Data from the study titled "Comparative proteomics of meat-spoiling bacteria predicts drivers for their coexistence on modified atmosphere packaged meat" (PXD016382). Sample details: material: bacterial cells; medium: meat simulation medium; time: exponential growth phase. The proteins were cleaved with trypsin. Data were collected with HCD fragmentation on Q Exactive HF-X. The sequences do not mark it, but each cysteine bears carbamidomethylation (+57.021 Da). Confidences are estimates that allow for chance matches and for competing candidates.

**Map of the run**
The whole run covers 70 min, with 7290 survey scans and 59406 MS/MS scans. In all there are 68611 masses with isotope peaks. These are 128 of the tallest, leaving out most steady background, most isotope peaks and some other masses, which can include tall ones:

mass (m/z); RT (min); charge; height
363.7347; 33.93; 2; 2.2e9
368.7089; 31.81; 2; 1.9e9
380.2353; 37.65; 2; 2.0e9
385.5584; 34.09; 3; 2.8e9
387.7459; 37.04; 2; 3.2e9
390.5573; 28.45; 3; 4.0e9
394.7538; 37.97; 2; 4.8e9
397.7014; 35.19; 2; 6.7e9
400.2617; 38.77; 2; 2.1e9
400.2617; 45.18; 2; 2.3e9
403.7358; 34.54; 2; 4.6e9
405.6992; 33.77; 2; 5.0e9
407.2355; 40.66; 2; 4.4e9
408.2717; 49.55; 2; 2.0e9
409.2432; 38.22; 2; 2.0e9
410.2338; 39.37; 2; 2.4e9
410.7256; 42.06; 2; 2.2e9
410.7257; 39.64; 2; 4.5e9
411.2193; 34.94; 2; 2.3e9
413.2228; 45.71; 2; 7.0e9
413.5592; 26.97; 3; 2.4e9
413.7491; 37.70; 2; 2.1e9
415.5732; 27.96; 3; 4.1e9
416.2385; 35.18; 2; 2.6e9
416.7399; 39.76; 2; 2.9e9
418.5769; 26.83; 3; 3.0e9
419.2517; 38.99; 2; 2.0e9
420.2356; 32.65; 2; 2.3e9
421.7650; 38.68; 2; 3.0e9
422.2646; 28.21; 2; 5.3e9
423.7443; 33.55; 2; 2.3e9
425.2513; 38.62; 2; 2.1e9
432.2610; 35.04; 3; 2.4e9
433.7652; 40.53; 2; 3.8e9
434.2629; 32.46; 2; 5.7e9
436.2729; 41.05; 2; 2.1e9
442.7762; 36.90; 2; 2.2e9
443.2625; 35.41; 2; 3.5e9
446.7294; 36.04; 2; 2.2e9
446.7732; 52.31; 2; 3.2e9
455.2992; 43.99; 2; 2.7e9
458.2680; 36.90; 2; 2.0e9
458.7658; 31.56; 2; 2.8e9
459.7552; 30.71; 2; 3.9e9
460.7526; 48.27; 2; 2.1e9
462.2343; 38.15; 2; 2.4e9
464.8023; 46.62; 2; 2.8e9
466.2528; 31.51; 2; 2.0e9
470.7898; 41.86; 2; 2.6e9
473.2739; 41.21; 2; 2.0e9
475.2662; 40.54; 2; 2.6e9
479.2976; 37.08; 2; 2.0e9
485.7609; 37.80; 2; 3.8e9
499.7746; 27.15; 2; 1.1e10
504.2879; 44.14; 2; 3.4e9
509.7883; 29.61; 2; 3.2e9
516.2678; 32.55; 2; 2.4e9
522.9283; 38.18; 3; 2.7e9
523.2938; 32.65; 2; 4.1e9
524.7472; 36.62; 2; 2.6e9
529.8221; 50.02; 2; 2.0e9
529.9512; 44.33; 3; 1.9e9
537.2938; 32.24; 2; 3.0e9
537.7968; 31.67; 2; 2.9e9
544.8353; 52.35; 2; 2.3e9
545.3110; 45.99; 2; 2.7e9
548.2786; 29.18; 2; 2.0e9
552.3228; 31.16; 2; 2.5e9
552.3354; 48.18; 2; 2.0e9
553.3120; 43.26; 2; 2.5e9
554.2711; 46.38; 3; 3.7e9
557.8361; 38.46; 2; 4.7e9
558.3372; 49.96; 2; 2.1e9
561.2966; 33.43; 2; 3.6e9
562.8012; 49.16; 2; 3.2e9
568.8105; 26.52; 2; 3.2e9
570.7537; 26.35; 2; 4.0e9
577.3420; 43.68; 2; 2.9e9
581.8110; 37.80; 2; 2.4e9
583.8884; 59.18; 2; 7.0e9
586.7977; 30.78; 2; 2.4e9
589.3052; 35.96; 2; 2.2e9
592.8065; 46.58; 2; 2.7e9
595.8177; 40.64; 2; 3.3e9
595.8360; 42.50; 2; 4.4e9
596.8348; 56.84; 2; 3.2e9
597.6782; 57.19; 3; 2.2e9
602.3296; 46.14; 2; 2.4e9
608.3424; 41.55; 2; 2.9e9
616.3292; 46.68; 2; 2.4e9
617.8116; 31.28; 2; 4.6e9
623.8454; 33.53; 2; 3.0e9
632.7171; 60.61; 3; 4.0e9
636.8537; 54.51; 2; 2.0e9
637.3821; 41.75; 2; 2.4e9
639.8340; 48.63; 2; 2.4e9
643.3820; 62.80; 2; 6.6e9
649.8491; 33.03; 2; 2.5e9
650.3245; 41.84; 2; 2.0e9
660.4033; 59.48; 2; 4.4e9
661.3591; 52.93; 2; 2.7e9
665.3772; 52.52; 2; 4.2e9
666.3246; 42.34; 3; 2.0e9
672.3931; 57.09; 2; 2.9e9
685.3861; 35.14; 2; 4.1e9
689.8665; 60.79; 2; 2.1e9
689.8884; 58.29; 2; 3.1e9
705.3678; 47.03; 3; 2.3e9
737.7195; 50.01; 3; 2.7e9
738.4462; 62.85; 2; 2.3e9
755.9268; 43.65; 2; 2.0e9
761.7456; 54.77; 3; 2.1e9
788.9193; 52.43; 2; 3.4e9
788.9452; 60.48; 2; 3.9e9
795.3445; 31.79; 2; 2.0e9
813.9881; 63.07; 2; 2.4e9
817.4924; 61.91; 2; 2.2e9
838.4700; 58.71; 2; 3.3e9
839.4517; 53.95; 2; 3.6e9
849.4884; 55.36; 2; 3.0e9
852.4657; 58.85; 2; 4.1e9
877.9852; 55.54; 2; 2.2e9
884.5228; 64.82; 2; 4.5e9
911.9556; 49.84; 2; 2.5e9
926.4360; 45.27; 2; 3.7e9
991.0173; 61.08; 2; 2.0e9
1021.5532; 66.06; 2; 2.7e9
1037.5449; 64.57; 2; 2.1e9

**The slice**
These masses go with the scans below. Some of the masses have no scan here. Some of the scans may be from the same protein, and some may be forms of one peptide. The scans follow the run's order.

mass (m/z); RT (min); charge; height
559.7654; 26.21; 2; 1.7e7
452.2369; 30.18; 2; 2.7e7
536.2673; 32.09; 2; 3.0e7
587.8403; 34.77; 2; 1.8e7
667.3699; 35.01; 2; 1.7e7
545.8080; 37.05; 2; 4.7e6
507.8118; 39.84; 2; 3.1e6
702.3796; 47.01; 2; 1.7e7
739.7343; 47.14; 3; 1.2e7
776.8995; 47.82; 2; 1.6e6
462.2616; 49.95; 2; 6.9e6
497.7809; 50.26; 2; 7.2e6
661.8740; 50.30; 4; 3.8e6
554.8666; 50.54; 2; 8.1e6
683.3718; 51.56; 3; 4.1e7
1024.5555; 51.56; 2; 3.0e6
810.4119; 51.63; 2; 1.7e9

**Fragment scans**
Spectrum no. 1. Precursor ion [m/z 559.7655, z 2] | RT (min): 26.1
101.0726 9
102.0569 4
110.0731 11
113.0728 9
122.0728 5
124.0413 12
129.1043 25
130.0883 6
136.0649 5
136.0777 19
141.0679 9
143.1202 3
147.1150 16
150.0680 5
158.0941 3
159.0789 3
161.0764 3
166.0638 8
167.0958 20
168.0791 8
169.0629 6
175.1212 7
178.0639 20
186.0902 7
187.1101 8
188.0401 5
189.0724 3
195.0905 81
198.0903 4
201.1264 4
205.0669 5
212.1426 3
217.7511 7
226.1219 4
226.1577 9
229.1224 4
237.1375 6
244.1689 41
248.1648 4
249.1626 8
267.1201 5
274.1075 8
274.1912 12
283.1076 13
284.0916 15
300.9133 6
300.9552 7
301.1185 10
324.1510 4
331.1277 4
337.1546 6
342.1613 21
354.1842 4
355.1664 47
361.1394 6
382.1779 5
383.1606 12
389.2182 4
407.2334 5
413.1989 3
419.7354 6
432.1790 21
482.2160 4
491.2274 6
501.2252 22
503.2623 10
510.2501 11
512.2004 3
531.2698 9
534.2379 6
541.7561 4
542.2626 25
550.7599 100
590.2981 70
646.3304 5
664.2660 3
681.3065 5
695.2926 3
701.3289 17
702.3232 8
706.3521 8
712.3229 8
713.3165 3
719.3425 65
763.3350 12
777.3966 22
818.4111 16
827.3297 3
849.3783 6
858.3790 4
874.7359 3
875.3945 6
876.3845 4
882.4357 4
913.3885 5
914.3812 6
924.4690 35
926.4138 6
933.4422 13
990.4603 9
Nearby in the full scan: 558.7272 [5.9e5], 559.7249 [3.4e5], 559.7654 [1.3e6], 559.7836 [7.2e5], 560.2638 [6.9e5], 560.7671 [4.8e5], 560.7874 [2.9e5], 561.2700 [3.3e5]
Best candidate: QGDVESNDRV [0.99]
From: DUF1027 domain-containing protein (BTBSAS_10106, A0A1D2LL36)
Matched peaks: a1 (101.0726); imm(E) (102.0569); a2 (158.0941); b2-18 (168.0791); b2-17 (169.0629); b2 (186.0902); y2 (274.1912); b3-18 (283.1076); b3-17 (284.0916); b3 (301.1185); internal ESN (331.1277); b4-18 (382.1779); b4-17 (383.1606); y3 (389.2182); b9^2 (501.2252); y4 (503.2623); p-18^2 (550.7599); y5 (590.2981); y6-18 (701.3289); y6 (719.3425); y7 (818.4111); b8-18 (827.3297); y8 (933.4422); y9 (990.4603)
Looks chimeric with: GHFAGNQYPK, 2+, precursor 559.78. Ions: y1 (147.1150); b2 (195.0905); y2 (244.1689); b3 (342.1613); y3 (407.2334); b4 (413.1989); b7 (712.3229); y7 (777.3966); b8 (875.3945); y8 (924.4690)

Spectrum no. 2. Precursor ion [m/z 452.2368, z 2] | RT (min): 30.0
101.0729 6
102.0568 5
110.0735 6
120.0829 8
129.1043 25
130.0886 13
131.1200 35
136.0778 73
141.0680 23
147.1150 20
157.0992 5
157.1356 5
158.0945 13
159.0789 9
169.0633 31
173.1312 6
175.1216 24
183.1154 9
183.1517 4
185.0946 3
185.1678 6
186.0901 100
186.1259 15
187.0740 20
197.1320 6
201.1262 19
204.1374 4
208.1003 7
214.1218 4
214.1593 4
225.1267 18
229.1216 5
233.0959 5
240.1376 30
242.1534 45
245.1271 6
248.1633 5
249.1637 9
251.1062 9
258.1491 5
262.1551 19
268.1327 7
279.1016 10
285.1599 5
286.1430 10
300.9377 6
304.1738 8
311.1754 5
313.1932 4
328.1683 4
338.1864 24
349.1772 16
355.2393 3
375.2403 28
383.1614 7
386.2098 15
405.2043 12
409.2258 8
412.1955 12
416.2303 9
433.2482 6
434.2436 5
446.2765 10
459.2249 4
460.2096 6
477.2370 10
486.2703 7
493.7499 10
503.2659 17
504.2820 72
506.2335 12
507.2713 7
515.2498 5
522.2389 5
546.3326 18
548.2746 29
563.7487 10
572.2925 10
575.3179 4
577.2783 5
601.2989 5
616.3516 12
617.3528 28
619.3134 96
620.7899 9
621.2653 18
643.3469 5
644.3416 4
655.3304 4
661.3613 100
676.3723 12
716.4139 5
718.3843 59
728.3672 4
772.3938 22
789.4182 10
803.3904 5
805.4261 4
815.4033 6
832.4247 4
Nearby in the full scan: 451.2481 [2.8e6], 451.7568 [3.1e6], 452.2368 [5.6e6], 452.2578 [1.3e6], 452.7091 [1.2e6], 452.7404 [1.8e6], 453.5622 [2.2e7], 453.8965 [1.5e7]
Best candidate: ANVDELSR [0.99]
From: Cell division protein FtsL (ftsL, A0A1D2K7C5)
Matched peaks: imm(E) (102.0568); a2 (158.0945); b2-17 (169.0633); y1 (175.1216); b2 (186.0901); y2-17 (245.1271); y2 (262.1551); b3-17 (268.1327); b3 (285.1599); y3 (375.2403); b4-17 (383.1614); y4-18 (486.2703); y4 (504.2820); y5-18 (601.2989); y5 (619.3134); y6 (718.3843); y7-17 (815.4033); y7 (832.4247)

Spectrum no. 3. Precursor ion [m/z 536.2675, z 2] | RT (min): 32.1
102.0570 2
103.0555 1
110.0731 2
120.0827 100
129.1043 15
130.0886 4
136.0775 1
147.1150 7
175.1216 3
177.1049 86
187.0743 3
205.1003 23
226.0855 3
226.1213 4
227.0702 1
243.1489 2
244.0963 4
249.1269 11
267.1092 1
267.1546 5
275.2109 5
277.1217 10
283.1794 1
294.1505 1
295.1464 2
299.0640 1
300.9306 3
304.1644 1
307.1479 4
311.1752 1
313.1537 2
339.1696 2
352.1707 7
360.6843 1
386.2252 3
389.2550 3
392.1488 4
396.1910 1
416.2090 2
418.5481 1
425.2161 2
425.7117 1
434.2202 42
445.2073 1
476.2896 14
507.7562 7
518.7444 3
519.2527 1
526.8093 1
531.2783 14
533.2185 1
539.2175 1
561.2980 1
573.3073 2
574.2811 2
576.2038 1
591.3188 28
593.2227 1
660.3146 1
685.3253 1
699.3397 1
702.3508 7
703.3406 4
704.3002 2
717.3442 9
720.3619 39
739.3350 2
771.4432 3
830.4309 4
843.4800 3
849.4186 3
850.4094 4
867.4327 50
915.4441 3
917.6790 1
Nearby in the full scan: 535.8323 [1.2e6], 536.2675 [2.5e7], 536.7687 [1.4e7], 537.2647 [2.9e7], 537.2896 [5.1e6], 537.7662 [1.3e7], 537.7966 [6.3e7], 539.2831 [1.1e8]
Best candidate: GFFEDSNKK [0.99]
From: DUF1027 domain-containing protein (BTBSAS_10106, A0A1D2LL36)
Matched peaks: imm(E) (102.0570); imm(F) (120.0827); y1-18 (129.1043); y1-17 (130.0886); y1 (147.1150); a2 (177.1049); b2 (205.1003); internal NK (243.1489); internal FE-28 (249.1269); internal FF-28 (267.1546); y2 (275.2109); internal FE (277.1217); internal FF (295.1464); b3 (352.1707); y6^2 (360.6843); y3 (389.2550); internal FED (392.1488); y7-18^2 (425.2161); y7-17^2 (425.7117); y7^2 (434.2202); internal DSNK (445.2073); y4 (476.2896); y8^2 (507.7562); internal FFED (539.2175); y5-18 (573.3073); y5 (591.3188); y6-18 (702.3508); y6-17 (703.3406); y6 (720.3619); y7-18 (849.4186); y7-17 (850.4094); y7 (867.4327)

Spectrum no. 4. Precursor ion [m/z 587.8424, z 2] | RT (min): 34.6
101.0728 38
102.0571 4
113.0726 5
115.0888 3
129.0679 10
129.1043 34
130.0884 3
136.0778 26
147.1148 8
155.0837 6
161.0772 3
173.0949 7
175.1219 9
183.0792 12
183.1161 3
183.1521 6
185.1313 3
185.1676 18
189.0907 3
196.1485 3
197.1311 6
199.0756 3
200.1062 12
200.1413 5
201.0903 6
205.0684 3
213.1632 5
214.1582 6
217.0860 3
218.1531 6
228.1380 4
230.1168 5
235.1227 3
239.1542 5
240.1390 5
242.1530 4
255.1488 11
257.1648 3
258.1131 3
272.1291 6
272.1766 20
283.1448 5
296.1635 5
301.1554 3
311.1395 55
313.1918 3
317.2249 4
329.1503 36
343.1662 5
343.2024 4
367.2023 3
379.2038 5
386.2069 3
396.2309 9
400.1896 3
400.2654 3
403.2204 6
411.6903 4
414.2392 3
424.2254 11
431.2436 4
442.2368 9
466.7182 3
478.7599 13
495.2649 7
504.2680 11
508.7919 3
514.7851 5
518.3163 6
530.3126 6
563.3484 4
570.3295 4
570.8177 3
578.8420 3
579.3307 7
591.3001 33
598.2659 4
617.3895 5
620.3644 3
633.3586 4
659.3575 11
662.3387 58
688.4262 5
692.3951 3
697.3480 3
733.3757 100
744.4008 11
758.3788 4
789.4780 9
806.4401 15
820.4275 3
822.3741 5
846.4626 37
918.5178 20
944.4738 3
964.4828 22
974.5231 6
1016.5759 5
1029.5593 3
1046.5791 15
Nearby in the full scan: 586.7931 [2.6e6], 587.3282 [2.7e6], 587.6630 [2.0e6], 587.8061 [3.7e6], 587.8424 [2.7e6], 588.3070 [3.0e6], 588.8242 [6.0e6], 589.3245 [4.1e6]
Best candidate: KQETAVFVPR [0.90]
From: Uncharacterized protein (BTBSAS_210002, A0A1D2KLT0)
Matched peaks: imm(Q) (101.0728); imm(E) (102.0571); y1 (175.1219); b2-18 (239.1542); b2-17 (240.1390); y2-17 (255.1488); b2 (257.1648); y2 (272.1766); b3 (386.2069); y9-18^2 (514.7851); y4 (518.3163); p-18^2 (578.8420); p-17^2 (579.3307); y5 (617.3895); y6 (688.4262); y7 (789.4780); y8 (918.5178); y9-17 (1029.5593); y9 (1046.5791)
Looks chimeric with: EAQIAASTMPR, 2+, precursor 587.81. Ions: b2 (201.0903); b3 (329.1503); y3 (403.2204); b4 (442.2368); y4 (504.2680); y5 (591.3001); y6 (662.3387); y7 (733.3757); y8 (846.4626); y9 (974.5231)

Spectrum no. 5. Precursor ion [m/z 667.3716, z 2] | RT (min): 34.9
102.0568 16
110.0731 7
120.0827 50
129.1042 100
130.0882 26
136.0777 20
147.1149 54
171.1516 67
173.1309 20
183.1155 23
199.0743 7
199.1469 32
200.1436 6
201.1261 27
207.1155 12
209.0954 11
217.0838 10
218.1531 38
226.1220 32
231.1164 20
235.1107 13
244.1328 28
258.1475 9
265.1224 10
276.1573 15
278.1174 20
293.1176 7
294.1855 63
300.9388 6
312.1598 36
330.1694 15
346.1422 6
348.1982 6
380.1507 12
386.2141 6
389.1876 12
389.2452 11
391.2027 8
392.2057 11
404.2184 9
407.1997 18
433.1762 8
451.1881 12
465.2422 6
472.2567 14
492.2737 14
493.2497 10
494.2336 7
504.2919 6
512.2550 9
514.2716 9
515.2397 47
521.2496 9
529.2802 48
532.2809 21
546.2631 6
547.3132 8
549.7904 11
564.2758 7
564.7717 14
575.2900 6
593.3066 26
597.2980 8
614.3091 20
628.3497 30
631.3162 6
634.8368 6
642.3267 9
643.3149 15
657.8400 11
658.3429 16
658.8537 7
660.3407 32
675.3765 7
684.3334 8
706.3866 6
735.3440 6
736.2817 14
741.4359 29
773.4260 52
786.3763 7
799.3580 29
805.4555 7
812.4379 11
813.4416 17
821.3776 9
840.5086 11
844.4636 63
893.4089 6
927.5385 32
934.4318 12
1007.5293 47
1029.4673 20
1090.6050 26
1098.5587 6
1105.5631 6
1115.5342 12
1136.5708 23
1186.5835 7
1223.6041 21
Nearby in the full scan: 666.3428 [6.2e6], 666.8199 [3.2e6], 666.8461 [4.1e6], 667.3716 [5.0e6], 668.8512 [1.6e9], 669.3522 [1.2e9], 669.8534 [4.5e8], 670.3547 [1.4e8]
Best candidate: DKYSVIVGPNNK [0.99]
From: Uncharacterized protein (BTBSAS_210002, A0A1D2KLT0)
Matched peaks: y1-18 (129.1042); y1-17 (130.0882); imm(Y) (136.0777); y1 (147.1149); b2-18 (226.1220); b2 (244.1328); b3-18 (389.1876); b3 (407.1997); y4 (472.2567); b4 (494.2336); y5-17 (512.2550); y5 (529.2802); b5-18 (575.2900); b5 (593.3066); y6 (628.3497); p-17^2 (658.8537); b6 (706.3866); y7 (741.4359); b7 (805.4555); y8 (840.5086); b8-18 (844.4636); y9 (927.5385); y10 (1090.6050)

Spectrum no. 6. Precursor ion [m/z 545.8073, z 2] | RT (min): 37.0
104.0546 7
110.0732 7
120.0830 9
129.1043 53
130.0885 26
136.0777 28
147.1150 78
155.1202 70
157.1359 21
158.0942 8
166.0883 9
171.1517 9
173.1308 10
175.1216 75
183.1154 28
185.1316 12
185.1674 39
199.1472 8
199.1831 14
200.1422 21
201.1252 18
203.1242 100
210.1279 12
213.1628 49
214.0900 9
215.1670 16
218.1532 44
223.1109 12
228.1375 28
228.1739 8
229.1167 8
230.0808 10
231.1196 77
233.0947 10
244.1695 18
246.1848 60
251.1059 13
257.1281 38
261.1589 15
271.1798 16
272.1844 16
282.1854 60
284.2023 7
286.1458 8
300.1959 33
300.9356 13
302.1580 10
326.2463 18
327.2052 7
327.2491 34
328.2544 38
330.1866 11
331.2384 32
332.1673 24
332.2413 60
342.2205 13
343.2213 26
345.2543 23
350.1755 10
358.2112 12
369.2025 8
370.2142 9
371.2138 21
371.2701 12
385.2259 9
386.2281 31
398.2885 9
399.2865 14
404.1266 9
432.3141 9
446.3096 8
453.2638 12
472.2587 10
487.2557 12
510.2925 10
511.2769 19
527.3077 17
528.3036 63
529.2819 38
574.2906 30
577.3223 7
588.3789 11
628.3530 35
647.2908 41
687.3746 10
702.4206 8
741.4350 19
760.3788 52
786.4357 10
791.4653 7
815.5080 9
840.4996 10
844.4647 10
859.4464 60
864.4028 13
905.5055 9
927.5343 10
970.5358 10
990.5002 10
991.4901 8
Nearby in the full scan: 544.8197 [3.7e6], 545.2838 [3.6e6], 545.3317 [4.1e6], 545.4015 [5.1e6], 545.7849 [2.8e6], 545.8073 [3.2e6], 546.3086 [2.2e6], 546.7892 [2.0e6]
Compared with scan 5, this peptide measures about 243.13 Da lighter. The peaks in common include that scan's y1, y4, y5, y6, y7, y8 and y9. Shifted by that mass: scan 5's b4 to 251.1059 (b2 here), b5 to 350.1755 (b3 here).
Best candidate: YSVIVGPNNK [0.90]
From: Uncharacterized protein (BTBSAS_210002, A0A1D2KLT0)
Matched peaks: y1-18 (129.1043); y1-17 (130.0885); imm(Y) (136.0777); y1 (147.1150); a2 (223.1109); b2-18 (233.0947); b2 (251.1059); y2 (261.1589); b3-18 (332.1673); b3 (350.1755); y4 (472.2587); y5 (529.2819); y6 (628.3530); y7 (741.4350); y8 (840.4996); y9 (927.5343)
Looks chimeric with: VMVICENPK, 2+, precursor 545.28. Ions: b2 (231.1196); y2 (244.1695); b3 (330.1866); y3 (358.2112); y4 (487.2557); y5 (647.2908); y6 (760.3788); y7 (859.4464)

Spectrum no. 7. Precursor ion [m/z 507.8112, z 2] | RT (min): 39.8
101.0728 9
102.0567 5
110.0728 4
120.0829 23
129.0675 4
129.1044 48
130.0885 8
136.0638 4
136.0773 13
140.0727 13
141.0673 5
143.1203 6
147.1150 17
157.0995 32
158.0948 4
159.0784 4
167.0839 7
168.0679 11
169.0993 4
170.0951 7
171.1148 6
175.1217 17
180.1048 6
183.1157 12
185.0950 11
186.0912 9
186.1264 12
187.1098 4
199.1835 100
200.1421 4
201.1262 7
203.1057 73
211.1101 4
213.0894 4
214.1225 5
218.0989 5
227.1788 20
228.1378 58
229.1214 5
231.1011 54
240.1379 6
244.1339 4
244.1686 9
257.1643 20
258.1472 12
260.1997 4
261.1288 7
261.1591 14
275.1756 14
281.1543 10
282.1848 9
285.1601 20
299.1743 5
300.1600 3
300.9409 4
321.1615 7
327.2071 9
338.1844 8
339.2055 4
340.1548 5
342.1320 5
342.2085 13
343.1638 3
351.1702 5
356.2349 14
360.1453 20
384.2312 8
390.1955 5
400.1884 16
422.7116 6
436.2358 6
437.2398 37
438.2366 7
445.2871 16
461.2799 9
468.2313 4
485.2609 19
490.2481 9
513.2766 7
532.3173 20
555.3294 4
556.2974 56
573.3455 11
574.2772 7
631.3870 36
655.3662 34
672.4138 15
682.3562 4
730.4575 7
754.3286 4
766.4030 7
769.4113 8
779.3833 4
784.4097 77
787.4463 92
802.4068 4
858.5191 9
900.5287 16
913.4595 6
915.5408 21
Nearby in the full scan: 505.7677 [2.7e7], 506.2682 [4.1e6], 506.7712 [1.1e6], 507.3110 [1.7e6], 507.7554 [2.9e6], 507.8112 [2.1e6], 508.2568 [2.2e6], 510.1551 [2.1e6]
Best candidate: VGAGVVASINK [0.99]
From: Elongation factor Tu (tuf, A0A1D2KGU1)
Matched peaks: a2 (129.1044); y1-17 (130.0885); y1 (147.1150); b2 (157.0995); internal GAG (186.0912); a3 (200.1421); b3 (228.1378); y2-17 (244.1339); a4 (257.1643); y5-17^2 (258.1472); y2 (261.1591); b4 (285.1601); internal AGVV (327.2071); y3-18 (356.2349); b5 (384.2312); y4 (461.2799); y5 (532.3173); y6 (631.3870); y7 (730.4575); y9 (858.5191); y10 (915.5408)

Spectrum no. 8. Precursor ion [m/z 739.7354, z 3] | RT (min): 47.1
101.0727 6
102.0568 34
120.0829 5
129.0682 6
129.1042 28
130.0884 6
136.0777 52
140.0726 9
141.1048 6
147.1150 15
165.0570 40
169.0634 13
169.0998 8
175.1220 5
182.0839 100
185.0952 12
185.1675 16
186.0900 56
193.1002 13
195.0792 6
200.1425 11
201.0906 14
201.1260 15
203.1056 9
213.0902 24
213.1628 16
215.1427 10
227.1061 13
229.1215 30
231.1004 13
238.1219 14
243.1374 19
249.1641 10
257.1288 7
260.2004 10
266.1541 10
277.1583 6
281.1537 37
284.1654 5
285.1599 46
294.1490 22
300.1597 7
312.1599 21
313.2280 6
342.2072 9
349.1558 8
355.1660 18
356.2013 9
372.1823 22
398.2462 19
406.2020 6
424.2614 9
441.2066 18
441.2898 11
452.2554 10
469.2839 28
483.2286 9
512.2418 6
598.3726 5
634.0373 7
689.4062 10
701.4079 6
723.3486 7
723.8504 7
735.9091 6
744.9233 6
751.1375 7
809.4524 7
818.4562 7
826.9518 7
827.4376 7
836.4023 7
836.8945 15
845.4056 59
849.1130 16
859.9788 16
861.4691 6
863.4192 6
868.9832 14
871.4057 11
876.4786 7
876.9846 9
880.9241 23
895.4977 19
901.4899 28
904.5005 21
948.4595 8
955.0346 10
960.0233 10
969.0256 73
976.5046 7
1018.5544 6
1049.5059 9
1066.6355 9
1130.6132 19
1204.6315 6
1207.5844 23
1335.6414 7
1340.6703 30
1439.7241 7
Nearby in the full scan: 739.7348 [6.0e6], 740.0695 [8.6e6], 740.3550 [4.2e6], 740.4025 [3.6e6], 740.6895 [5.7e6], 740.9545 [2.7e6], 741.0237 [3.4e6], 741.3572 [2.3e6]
Best candidate: GQVLAKPGTITPHTSFTAEVY [0.99]
From: Elongation factor Tu (tuf, A0A1D2KGU1)
Matched peaks: imm(Q) (101.0727); imm(E) (102.0568); imm(F) (120.0829); imm(Y) (136.0777); b2-17 (169.0634); y1 (182.0839); b2 (186.0900); y2 (281.1537); b3 (285.1599); internal AEV (300.1597); internal LAK (313.2280); b4 (398.2462); a5 (441.2898); b5-17 (452.2554); b5 (469.2839); b14^2 (701.4079); b15^2 (744.9233); b16-18^2 (809.4524); b16^2 (818.4562); b17-18^2 (859.9788); b17^2 (868.9832); b18-18^2 (895.4977); b18^2 (904.5005); b19-18^2 (960.0233); b19^2 (969.0256); b20^2 (1018.5544); b11 (1066.6355)

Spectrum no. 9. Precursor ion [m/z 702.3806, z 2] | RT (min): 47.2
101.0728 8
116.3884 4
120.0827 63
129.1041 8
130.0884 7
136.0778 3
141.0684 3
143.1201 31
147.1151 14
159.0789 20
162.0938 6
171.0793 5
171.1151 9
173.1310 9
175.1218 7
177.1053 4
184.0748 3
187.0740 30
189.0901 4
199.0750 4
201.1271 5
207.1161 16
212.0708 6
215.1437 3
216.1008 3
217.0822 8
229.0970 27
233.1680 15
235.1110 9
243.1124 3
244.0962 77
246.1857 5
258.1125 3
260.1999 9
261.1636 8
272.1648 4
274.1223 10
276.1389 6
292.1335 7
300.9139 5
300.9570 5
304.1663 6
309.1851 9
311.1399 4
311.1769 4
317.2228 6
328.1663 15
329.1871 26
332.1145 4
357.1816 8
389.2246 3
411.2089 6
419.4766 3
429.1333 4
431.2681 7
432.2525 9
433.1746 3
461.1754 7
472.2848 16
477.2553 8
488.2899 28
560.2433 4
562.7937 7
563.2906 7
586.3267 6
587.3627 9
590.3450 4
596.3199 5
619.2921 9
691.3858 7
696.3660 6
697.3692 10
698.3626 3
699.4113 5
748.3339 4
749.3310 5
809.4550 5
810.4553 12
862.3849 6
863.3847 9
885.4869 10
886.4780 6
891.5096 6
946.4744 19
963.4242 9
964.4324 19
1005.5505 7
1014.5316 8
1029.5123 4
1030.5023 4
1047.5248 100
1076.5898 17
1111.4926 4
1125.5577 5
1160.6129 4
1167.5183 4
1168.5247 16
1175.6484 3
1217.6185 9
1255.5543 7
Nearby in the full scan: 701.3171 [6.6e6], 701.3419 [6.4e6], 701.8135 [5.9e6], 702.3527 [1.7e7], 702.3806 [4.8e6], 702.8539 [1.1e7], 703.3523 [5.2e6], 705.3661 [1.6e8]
Best candidate: NNVANSLTIGCLK [0.90]
From: Ornithine carbamoyltransferase (argF, A0A1D2LJ83)
Matched peaks: y1-18 (129.1041); y1-17 (130.0884); y1 (147.1151); b2-17 (212.0708); b2 (229.0970); y2 (260.1999); b3-17 (311.1399); b3 (328.1663); y4 (477.2553); y5 (590.3450); y6 (691.3858); y8 (891.5096); y9 (1005.5505); y10 (1076.5898); y11 (1175.6484)
Looks chimeric with: LFQEGELNPDLK, 2+, precursor 701.87. Ions: b2 (261.1636); b3 (389.2246); y4 (472.2848); y5 (586.3267); y6 (699.4113)

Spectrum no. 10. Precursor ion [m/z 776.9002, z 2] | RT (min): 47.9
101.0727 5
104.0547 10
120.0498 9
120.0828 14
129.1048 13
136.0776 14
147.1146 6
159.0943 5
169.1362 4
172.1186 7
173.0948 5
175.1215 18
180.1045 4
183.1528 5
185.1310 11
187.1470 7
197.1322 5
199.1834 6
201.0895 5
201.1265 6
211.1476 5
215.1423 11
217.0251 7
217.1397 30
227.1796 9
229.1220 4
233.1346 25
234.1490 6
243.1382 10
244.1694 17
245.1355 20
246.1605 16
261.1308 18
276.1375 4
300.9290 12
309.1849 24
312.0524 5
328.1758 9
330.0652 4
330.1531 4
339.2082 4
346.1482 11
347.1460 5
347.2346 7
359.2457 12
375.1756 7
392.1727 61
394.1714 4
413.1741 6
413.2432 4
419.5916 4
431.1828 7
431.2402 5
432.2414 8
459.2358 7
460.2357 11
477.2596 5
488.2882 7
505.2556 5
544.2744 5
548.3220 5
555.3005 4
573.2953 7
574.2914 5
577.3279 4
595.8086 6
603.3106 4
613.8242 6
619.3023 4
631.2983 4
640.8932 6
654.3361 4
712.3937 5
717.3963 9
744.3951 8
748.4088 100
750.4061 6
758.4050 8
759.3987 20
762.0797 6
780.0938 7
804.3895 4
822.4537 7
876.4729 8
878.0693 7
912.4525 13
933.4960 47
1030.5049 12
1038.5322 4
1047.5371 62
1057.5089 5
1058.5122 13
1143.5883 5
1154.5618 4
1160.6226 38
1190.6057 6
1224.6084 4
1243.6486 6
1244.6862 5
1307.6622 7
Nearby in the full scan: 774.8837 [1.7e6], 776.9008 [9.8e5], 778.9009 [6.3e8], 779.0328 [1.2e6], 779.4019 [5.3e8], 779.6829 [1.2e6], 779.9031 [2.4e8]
Best candidate: MLM[+15.9949]INGQPYEIAR isolated at M+1 [0.98]
From: DUF1027 domain-containing protein (BTBSAS_10106, A0A1D2LL36)
Matched peaks: imm(Q) (101.0727); imm(M) (104.0547); imm(Y) (136.0776); y1 (175.1215); internal IA (185.1310); internal EI-28 (215.1423); a2 (217.1397); internal LM[+15.9949]-28 (233.1346); internal EI (243.1382); b2 (245.1355); y2 (246.1605); internal LM[+15.9949] (261.1308); b3-64 (328.1758); y3 (359.2457); internal M[+15.9949]IN (375.1756); b3 (392.1727); a4 (477.2596); y4 (488.2882); b4 (505.2556); b5-64 (555.3005); internal PYEIA (574.2914); b5 (619.3023); y11^2 (654.3361); p-64^2 (744.3951); y6 (748.4088); b7 (804.3895); y7 (876.4729); y8 (933.4960); y9-17 (1030.5049); y9 (1047.5371); y10-17 (1143.5883); y10 (1160.6226); y11 (1307.6622)

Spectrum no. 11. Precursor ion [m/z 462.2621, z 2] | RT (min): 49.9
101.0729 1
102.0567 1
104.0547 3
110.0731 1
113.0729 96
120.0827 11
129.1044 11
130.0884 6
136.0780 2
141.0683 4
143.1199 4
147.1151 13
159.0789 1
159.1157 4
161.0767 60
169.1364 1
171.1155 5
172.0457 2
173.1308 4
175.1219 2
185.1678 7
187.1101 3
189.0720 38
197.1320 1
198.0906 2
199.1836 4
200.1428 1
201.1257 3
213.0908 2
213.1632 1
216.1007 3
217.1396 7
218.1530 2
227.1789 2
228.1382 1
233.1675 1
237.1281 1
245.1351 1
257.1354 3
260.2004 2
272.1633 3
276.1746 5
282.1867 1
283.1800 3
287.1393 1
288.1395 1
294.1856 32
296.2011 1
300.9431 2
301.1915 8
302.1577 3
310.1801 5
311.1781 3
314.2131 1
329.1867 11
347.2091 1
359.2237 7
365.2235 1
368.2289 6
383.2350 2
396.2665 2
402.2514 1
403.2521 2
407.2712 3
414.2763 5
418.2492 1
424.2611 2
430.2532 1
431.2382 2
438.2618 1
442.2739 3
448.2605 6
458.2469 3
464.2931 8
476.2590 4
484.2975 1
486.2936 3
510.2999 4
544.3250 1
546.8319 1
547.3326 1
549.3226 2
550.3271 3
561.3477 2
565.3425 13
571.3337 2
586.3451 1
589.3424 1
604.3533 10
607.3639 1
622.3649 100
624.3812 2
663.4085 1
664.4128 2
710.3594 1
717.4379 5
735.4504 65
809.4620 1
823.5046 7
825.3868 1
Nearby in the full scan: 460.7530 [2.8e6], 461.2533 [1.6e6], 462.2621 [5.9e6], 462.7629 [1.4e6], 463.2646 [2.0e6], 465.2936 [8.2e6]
Best candidate: GMIGTGIFK [0.99]
From: Putative leucine permease (BTBSAS_220019, A0A2X0S0A2)
Matched peaks: imm(M) (104.0547); imm(F) (120.0827); y1-18 (129.1044); y1-17 (130.0884); internal GT-18 (141.0683); internal IG-28 (143.1199); y1 (147.1151); internal GT (159.0789); a2 (161.0767); internal IG (171.1155); b2 (189.0720); internal GTG-18 (198.0906); internal GTG (216.1007); internal MI-28 (217.1396); internal MI (245.1351); internal IGT (272.1633); y2-18 (276.1746); y2 (294.1856); b3 (302.1577); internal IGTG (329.1867); y7-18^2 (359.2237); y7^2 (368.2289); y3 (407.2712); y4 (464.2931); y5-18 (547.3326); y5 (565.3425); y6-18 (604.3533); y6 (622.3649); y7-18 (717.4379); y7 (735.4504)

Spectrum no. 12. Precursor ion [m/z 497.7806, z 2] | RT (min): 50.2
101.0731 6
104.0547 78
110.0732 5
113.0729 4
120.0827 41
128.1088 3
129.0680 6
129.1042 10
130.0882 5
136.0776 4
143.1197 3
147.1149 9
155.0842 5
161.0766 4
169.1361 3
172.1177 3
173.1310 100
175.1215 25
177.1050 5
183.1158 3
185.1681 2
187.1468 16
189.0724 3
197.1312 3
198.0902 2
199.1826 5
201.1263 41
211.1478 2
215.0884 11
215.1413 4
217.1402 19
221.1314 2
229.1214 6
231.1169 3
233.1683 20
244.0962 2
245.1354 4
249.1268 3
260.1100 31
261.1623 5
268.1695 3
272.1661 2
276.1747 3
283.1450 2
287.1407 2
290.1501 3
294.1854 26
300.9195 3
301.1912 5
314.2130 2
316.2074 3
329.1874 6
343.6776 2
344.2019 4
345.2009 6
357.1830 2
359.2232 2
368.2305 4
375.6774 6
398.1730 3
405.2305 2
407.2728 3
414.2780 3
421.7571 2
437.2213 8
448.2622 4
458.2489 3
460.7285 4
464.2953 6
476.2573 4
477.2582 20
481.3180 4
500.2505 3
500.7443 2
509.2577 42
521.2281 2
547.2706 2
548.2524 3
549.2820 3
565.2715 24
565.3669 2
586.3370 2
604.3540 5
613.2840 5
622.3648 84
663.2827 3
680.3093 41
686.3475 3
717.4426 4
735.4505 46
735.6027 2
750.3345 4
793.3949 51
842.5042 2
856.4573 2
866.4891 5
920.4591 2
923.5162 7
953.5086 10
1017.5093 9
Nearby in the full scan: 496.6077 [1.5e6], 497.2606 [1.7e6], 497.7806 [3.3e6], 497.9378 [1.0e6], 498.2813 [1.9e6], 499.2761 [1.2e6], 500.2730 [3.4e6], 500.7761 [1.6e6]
Against scan 11, this peptide measures about 71.04 Da heavier. Shared peaks include scan 11's y1, y2, y3, y4, y6, y7 and y7^2. Shifted by that mass: scan 11's b2 to 260.1100 (b3 here).
Best candidate: AGMIGTGIFK [0.99]
From: Putative leucine permease (BTBSAS_220019, A0A2X0S0A2)
Matched peaks: a2 (101.0731); imm(M) (104.0547); imm(F) (120.0827); b2 (129.0680); y1-18 (129.1042); y1-17 (130.0882); y1 (147.1149); b3 (260.1100); internal IGT (272.1661); y2-18 (276.1747); y2 (294.1854); internal IGTG (329.1874); y7-18^2 (359.2232); y7^2 (368.2305); y3 (407.2728); y4 (464.2953); y6-18 (604.3540); y6 (622.3648); y7-18 (717.4426); y7 (735.4505); y8 (866.4891); y9 (923.5162)

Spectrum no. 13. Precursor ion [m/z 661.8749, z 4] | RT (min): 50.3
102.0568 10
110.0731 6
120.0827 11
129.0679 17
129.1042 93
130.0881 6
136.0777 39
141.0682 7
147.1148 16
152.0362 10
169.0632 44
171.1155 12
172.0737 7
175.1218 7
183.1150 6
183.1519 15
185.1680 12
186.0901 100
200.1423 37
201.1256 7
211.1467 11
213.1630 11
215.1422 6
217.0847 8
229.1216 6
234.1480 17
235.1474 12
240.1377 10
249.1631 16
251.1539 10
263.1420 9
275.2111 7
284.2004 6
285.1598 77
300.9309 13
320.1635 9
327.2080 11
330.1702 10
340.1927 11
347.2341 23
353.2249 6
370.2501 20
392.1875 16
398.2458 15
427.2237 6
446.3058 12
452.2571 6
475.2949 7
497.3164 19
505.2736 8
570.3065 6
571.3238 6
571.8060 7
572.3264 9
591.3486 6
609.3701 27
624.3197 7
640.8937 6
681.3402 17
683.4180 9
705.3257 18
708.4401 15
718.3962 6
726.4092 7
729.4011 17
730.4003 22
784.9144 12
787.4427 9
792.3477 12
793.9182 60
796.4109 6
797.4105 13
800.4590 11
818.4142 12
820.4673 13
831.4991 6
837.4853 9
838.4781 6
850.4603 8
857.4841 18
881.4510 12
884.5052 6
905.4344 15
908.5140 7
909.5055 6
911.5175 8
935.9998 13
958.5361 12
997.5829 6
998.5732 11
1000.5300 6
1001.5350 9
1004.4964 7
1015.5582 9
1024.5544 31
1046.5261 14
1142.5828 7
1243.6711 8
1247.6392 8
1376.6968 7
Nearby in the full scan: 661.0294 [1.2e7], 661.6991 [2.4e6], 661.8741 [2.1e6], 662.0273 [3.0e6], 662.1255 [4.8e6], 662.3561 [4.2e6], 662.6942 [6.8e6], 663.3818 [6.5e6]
Compared with scan 8, the neutral mass is about 427.29 Da heavier. Recurring here: that scan's b2, b3 and b4. Moved by the same mass: scan 8's y1 to 609.3701 (y5 here), y2 to 708.4401 (y6 here).
Best candidate: GQVLAKPGTITPHTSFTAEVYVLSK [0.99]
From: Elongation factor Tu (tuf, A0A1D2KGU1)
Matched peaks: imm(E) (102.0568); imm(H) (110.0731); imm(F) (120.0827); y1-18 (129.1042); y1-17 (130.0881); imm(Y) (136.0777); y1 (147.1148); b2-17 (169.0632); b2 (186.0901); y4-17^2 (215.1422); y2 (234.1480); internal VLA (284.2004); b3 (285.1598); internal FTA (320.1635); y3 (347.2341); a4 (370.2501); internal EVY (392.1875); b4 (398.2458); y4 (446.3058); b5-17 (452.2571); internal VYVL (475.2949); y10-17^2 (570.3065); y5 (609.3701); y6 (708.4401); y22^3 (787.4427); y23^3 (820.4673); y7 (837.4853); y8 (908.5140); y19^2 (1024.5544); y11 (1243.6711)

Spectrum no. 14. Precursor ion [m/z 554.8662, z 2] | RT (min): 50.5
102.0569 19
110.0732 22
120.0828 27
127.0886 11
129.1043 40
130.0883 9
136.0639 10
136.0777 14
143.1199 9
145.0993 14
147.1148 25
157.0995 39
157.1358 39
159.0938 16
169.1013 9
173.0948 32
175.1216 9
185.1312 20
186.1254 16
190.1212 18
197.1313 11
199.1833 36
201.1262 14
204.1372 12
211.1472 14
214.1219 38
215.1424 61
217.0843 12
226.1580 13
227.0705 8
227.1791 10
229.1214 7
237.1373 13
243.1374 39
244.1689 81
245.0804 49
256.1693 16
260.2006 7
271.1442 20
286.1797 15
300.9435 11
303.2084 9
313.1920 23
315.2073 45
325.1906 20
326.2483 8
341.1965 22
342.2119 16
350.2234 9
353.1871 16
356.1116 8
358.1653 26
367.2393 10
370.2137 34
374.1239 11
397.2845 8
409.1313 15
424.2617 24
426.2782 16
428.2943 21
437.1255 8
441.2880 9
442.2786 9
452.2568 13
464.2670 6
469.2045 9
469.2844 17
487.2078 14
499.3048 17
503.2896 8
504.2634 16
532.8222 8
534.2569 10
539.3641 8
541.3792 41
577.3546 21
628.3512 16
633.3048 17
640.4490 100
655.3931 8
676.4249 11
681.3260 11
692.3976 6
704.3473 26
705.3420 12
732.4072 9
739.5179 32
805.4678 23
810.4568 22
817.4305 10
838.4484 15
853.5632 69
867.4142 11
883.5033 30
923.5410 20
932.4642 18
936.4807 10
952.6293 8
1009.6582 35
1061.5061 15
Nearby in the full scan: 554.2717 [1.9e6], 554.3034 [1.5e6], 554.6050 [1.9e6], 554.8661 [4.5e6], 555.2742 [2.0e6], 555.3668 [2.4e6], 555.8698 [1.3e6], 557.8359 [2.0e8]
Best candidate: VGVNVVIIAPK [0.99]
From: Ornithine carbamoyltransferase (argF, A0A1D2LJ83)
Matched peaks: a2 (129.1043); y1-17 (130.0883); y1 (147.1148); b2 (157.0995); y2-18 (226.1580); y2 (244.1689); b3 (256.1693); internal GVN (271.1442); internal VNV (313.1920); y3 (315.2073); internal VII (326.2483); b4-17 (353.1871); b4 (370.2137); internal VIIA (397.2845); internal NVVI (426.2782); y4 (428.2943); a5 (441.2880); b5-17 (452.2568); b5 (469.2844); y5 (541.3792); y6 (640.4490); y7 (739.5179); y8 (853.5632); y9 (952.6293); y10 (1009.6582)
Looks chimeric with: IEDELEDLAEYHGK, 3+, precursor 554.27. Ions: y2 (204.1372); b2 (243.1374); y3 (341.1965); b3 (358.1653); b4 (487.2078); y4 (504.2634); y5 (633.3048); y6 (704.3473); y7 (817.4305); y8 (932.4642); y9 (1061.5061)

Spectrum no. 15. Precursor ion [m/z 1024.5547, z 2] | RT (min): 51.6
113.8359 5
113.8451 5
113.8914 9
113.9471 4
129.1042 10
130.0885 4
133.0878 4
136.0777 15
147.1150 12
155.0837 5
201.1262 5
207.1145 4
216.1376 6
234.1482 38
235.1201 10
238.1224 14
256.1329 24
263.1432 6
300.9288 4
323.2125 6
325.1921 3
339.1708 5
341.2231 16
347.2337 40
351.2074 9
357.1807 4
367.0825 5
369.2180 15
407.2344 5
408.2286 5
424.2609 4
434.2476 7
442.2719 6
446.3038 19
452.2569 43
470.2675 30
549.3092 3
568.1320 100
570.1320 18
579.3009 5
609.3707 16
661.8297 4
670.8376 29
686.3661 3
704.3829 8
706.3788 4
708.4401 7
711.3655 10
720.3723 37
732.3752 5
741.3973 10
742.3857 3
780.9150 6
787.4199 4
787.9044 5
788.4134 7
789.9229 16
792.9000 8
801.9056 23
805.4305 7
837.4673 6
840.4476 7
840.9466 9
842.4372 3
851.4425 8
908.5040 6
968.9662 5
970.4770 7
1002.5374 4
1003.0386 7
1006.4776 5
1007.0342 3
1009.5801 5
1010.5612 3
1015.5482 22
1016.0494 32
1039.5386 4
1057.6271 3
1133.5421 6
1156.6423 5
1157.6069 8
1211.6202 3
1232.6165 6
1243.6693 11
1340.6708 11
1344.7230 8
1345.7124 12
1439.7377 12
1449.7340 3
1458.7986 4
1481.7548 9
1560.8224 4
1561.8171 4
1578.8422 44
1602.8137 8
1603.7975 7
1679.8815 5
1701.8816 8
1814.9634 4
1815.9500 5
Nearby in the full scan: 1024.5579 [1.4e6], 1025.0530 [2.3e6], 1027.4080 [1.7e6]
Compared with scan 13, this peptide measures about 596.38 Da lighter. Shared peaks include that scan's y1, y2, y3, y4, y5, y6 and y11.
Best candidate: PGTITPHTSFTAEVYVLSK [0.99]
From: Elongation factor Tu (tuf, A0A1D2KGU1)
Matched peaks: y1-18 (129.1042); y1-17 (130.0885); imm(Y) (136.0777); y1 (147.1150); b2 (155.0837); internal LS (201.1262); y2-18 (216.1376); y2 (234.1482); internal PH (235.1201); b3-18 (238.1224); b3 (256.1329); internal VY (263.1432); a4 (341.2231); y3 (347.2337); b4-18 (351.2074); b4 (369.2180); a5 (442.2719); y4 (446.3038); b5-18 (452.2569); b5 (470.2675); b6-18 (549.3092); y5 (609.3707); b13-18^2 (661.8297); b13^2 (670.8376); b7-18 (686.3661); b7 (704.3829); y6 (708.4401); b14-18^2 (711.3655); b14^2 (720.3723); y13^2 (741.3973); y14-18^2 (780.9150); b8-18 (787.4199); y14^2 (789.9229); b15-18^2 (792.9000); b15^2 (801.9056); b8 (805.4305); y15^2 (840.4476); y15^2 13C (840.9466); b16-18^2 (842.4372); b16^2 (851.4425); y9 (1009.5801); p-18^2 (1015.5482); p-17^2 (1016.0494); b10 (1039.5386); y10 (1156.6423); b12 (1211.6202); y11 (1243.6693); b13 (1340.6708); y12 (1344.7230); b14 (1439.7377); y14-18 (1560.8224); y14-17 (1561.8171); y14 (1578.8422); b15 (1602.8137); y15 (1679.8815); b16 (1701.8816); b17 (1814.9634)

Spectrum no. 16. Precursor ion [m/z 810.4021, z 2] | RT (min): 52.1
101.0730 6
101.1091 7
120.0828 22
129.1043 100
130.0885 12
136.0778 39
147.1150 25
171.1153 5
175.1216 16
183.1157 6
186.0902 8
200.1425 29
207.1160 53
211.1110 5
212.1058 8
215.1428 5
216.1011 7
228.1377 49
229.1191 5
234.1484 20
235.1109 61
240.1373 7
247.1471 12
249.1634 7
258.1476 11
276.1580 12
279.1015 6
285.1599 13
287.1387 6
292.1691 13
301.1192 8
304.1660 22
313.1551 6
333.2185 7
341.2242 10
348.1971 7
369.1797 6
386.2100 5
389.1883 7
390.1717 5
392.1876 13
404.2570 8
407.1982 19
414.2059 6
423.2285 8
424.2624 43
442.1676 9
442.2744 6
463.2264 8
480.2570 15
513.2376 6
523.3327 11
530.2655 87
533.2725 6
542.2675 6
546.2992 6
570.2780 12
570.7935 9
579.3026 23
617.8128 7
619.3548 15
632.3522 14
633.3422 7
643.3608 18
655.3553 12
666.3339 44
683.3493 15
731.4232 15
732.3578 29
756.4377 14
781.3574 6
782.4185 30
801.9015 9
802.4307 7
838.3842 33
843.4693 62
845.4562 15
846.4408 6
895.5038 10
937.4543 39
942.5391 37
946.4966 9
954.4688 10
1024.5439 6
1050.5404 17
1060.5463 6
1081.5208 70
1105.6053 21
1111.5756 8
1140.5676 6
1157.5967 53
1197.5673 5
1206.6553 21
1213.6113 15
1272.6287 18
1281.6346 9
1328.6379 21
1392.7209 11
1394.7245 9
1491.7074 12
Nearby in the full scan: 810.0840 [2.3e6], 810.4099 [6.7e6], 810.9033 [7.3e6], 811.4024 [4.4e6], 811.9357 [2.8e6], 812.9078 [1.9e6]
Best candidate: KYDYIVGDWGFEK [0.99]
From: DUF1027 domain-containing protein (BTBSAS_10106, A0A1D2LL36)
Matched peaks: a1 (101.1091); imm(F) (120.0828); y1-18 (129.1043); y1-17 (130.0885); imm(Y) (136.0778); y1 (147.1150); y2-18 (258.1476); y2 (276.1580); b2 (292.1691); b3-18 (389.1883); b3-17 (390.1717); internal DYI (392.1876); b3 (407.1982); y3 (423.2285); internal YDY (442.1676); y4-17 (463.2264); y4 (480.2570); a5 (655.3553); y5 (666.3339); b5 (683.3493); y6 (781.3574); b6 (782.4185); y7 (838.3842); y8 (937.4543); b8 (954.4688); y9 (1050.5404); b10 (1197.5673); y10 (1213.6113); y11 (1328.6379); y12 (1491.7074)
Looks chimeric with: LNGETYVSLIPEER, 2+, precursor 810.43. Ions: y1 (175.1216); b2 (228.1377); b3 (285.1599); y2 (304.1660); b4 (414.2059); y4 (530.2655); y6 (756.4377); y7 (843.4693); y8 (942.5391); y9 (1105.6053); y10 (1206.6553); y12 (1392.7209)

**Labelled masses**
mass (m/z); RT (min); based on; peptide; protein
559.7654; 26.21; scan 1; QGDVESNDRV; DUF1027 domain-containing protein (A0A1D2LL36)
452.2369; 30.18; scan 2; ANVDELSR; ftsL
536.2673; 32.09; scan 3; GFFEDSNKK; DUF1027 domain-containing protein (A0A1D2LL36)
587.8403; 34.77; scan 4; KQETAVFVPR; Uncharacterized protein (A0A1D2KLT0)
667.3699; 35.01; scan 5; DKYSVIVGPNNK; Uncharacterized protein (A0A1D2KLT0)
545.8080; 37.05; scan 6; YSVIVGPNNK; Uncharacterized protein (A0A1D2KLT0)
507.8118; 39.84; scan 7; VGAGVVASINK; tuf
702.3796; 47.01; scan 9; NNVANSLTIGCLK; argF
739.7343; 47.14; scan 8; GQVLAKPGTITPHTSFTAEVY; tuf
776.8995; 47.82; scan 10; MLM[+15.9949]INGQPYEIAR isolated at M+1; DUF1027 domain-containing protein (A0A1D2LL36)
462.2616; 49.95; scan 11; GMIGTGIFK; Putative leucine permease (A0A2X0S0A2)
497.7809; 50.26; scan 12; AGMIGTGIFK; Putative leucine permease (A0A2X0S0A2)
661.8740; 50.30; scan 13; GQVLAKPGTITPHTSFTAEVYVLSK; tuf
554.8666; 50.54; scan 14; VGVNVVIIAPK; argF
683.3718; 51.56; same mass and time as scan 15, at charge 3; PGTITPHTSFTAEVYVLSK; tuf
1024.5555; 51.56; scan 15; PGTITPHTSFTAEVYVLSK; tuf
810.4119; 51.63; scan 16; KYDYIVGDWGFEK; DUF1027 domain-containing protein (A0A1D2LL36)

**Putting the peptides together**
- Scans 1, 3, 10 and 16: 4 peptides of DUF1027 domain-containing protein (BTBSAS_10106, A0A1D2LL36). These scans cover residues 1-13, 34-46, 51-59 and 126-135 of its 135 residues.
- Scans 4, 5 and 6: 3 peptides of Uncharacterized protein (BTBSAS_210002, A0A1D2KLT0). These scans cover residues 81-102 of its 183 residues.
- Scans 7, 8, 13 and 15: 4 peptides of Elongation factor Tu (tuf, A0A1D2KGU1). These scans cover residues 290-314 and 384-394 of its 394 residues.
- Scans 9 and 14: 2 peptides of Ornithine carbamoyltransferase (argF, A0A1D2LJ83). These scans cover residues 163-186 of its 327 residues.
- Scans 11 and 12: 2 peptides of Putative leucine permease (BTBSAS_220019, A0A2X0S0A2). These scans cover residues 25-34 of its 450 residues.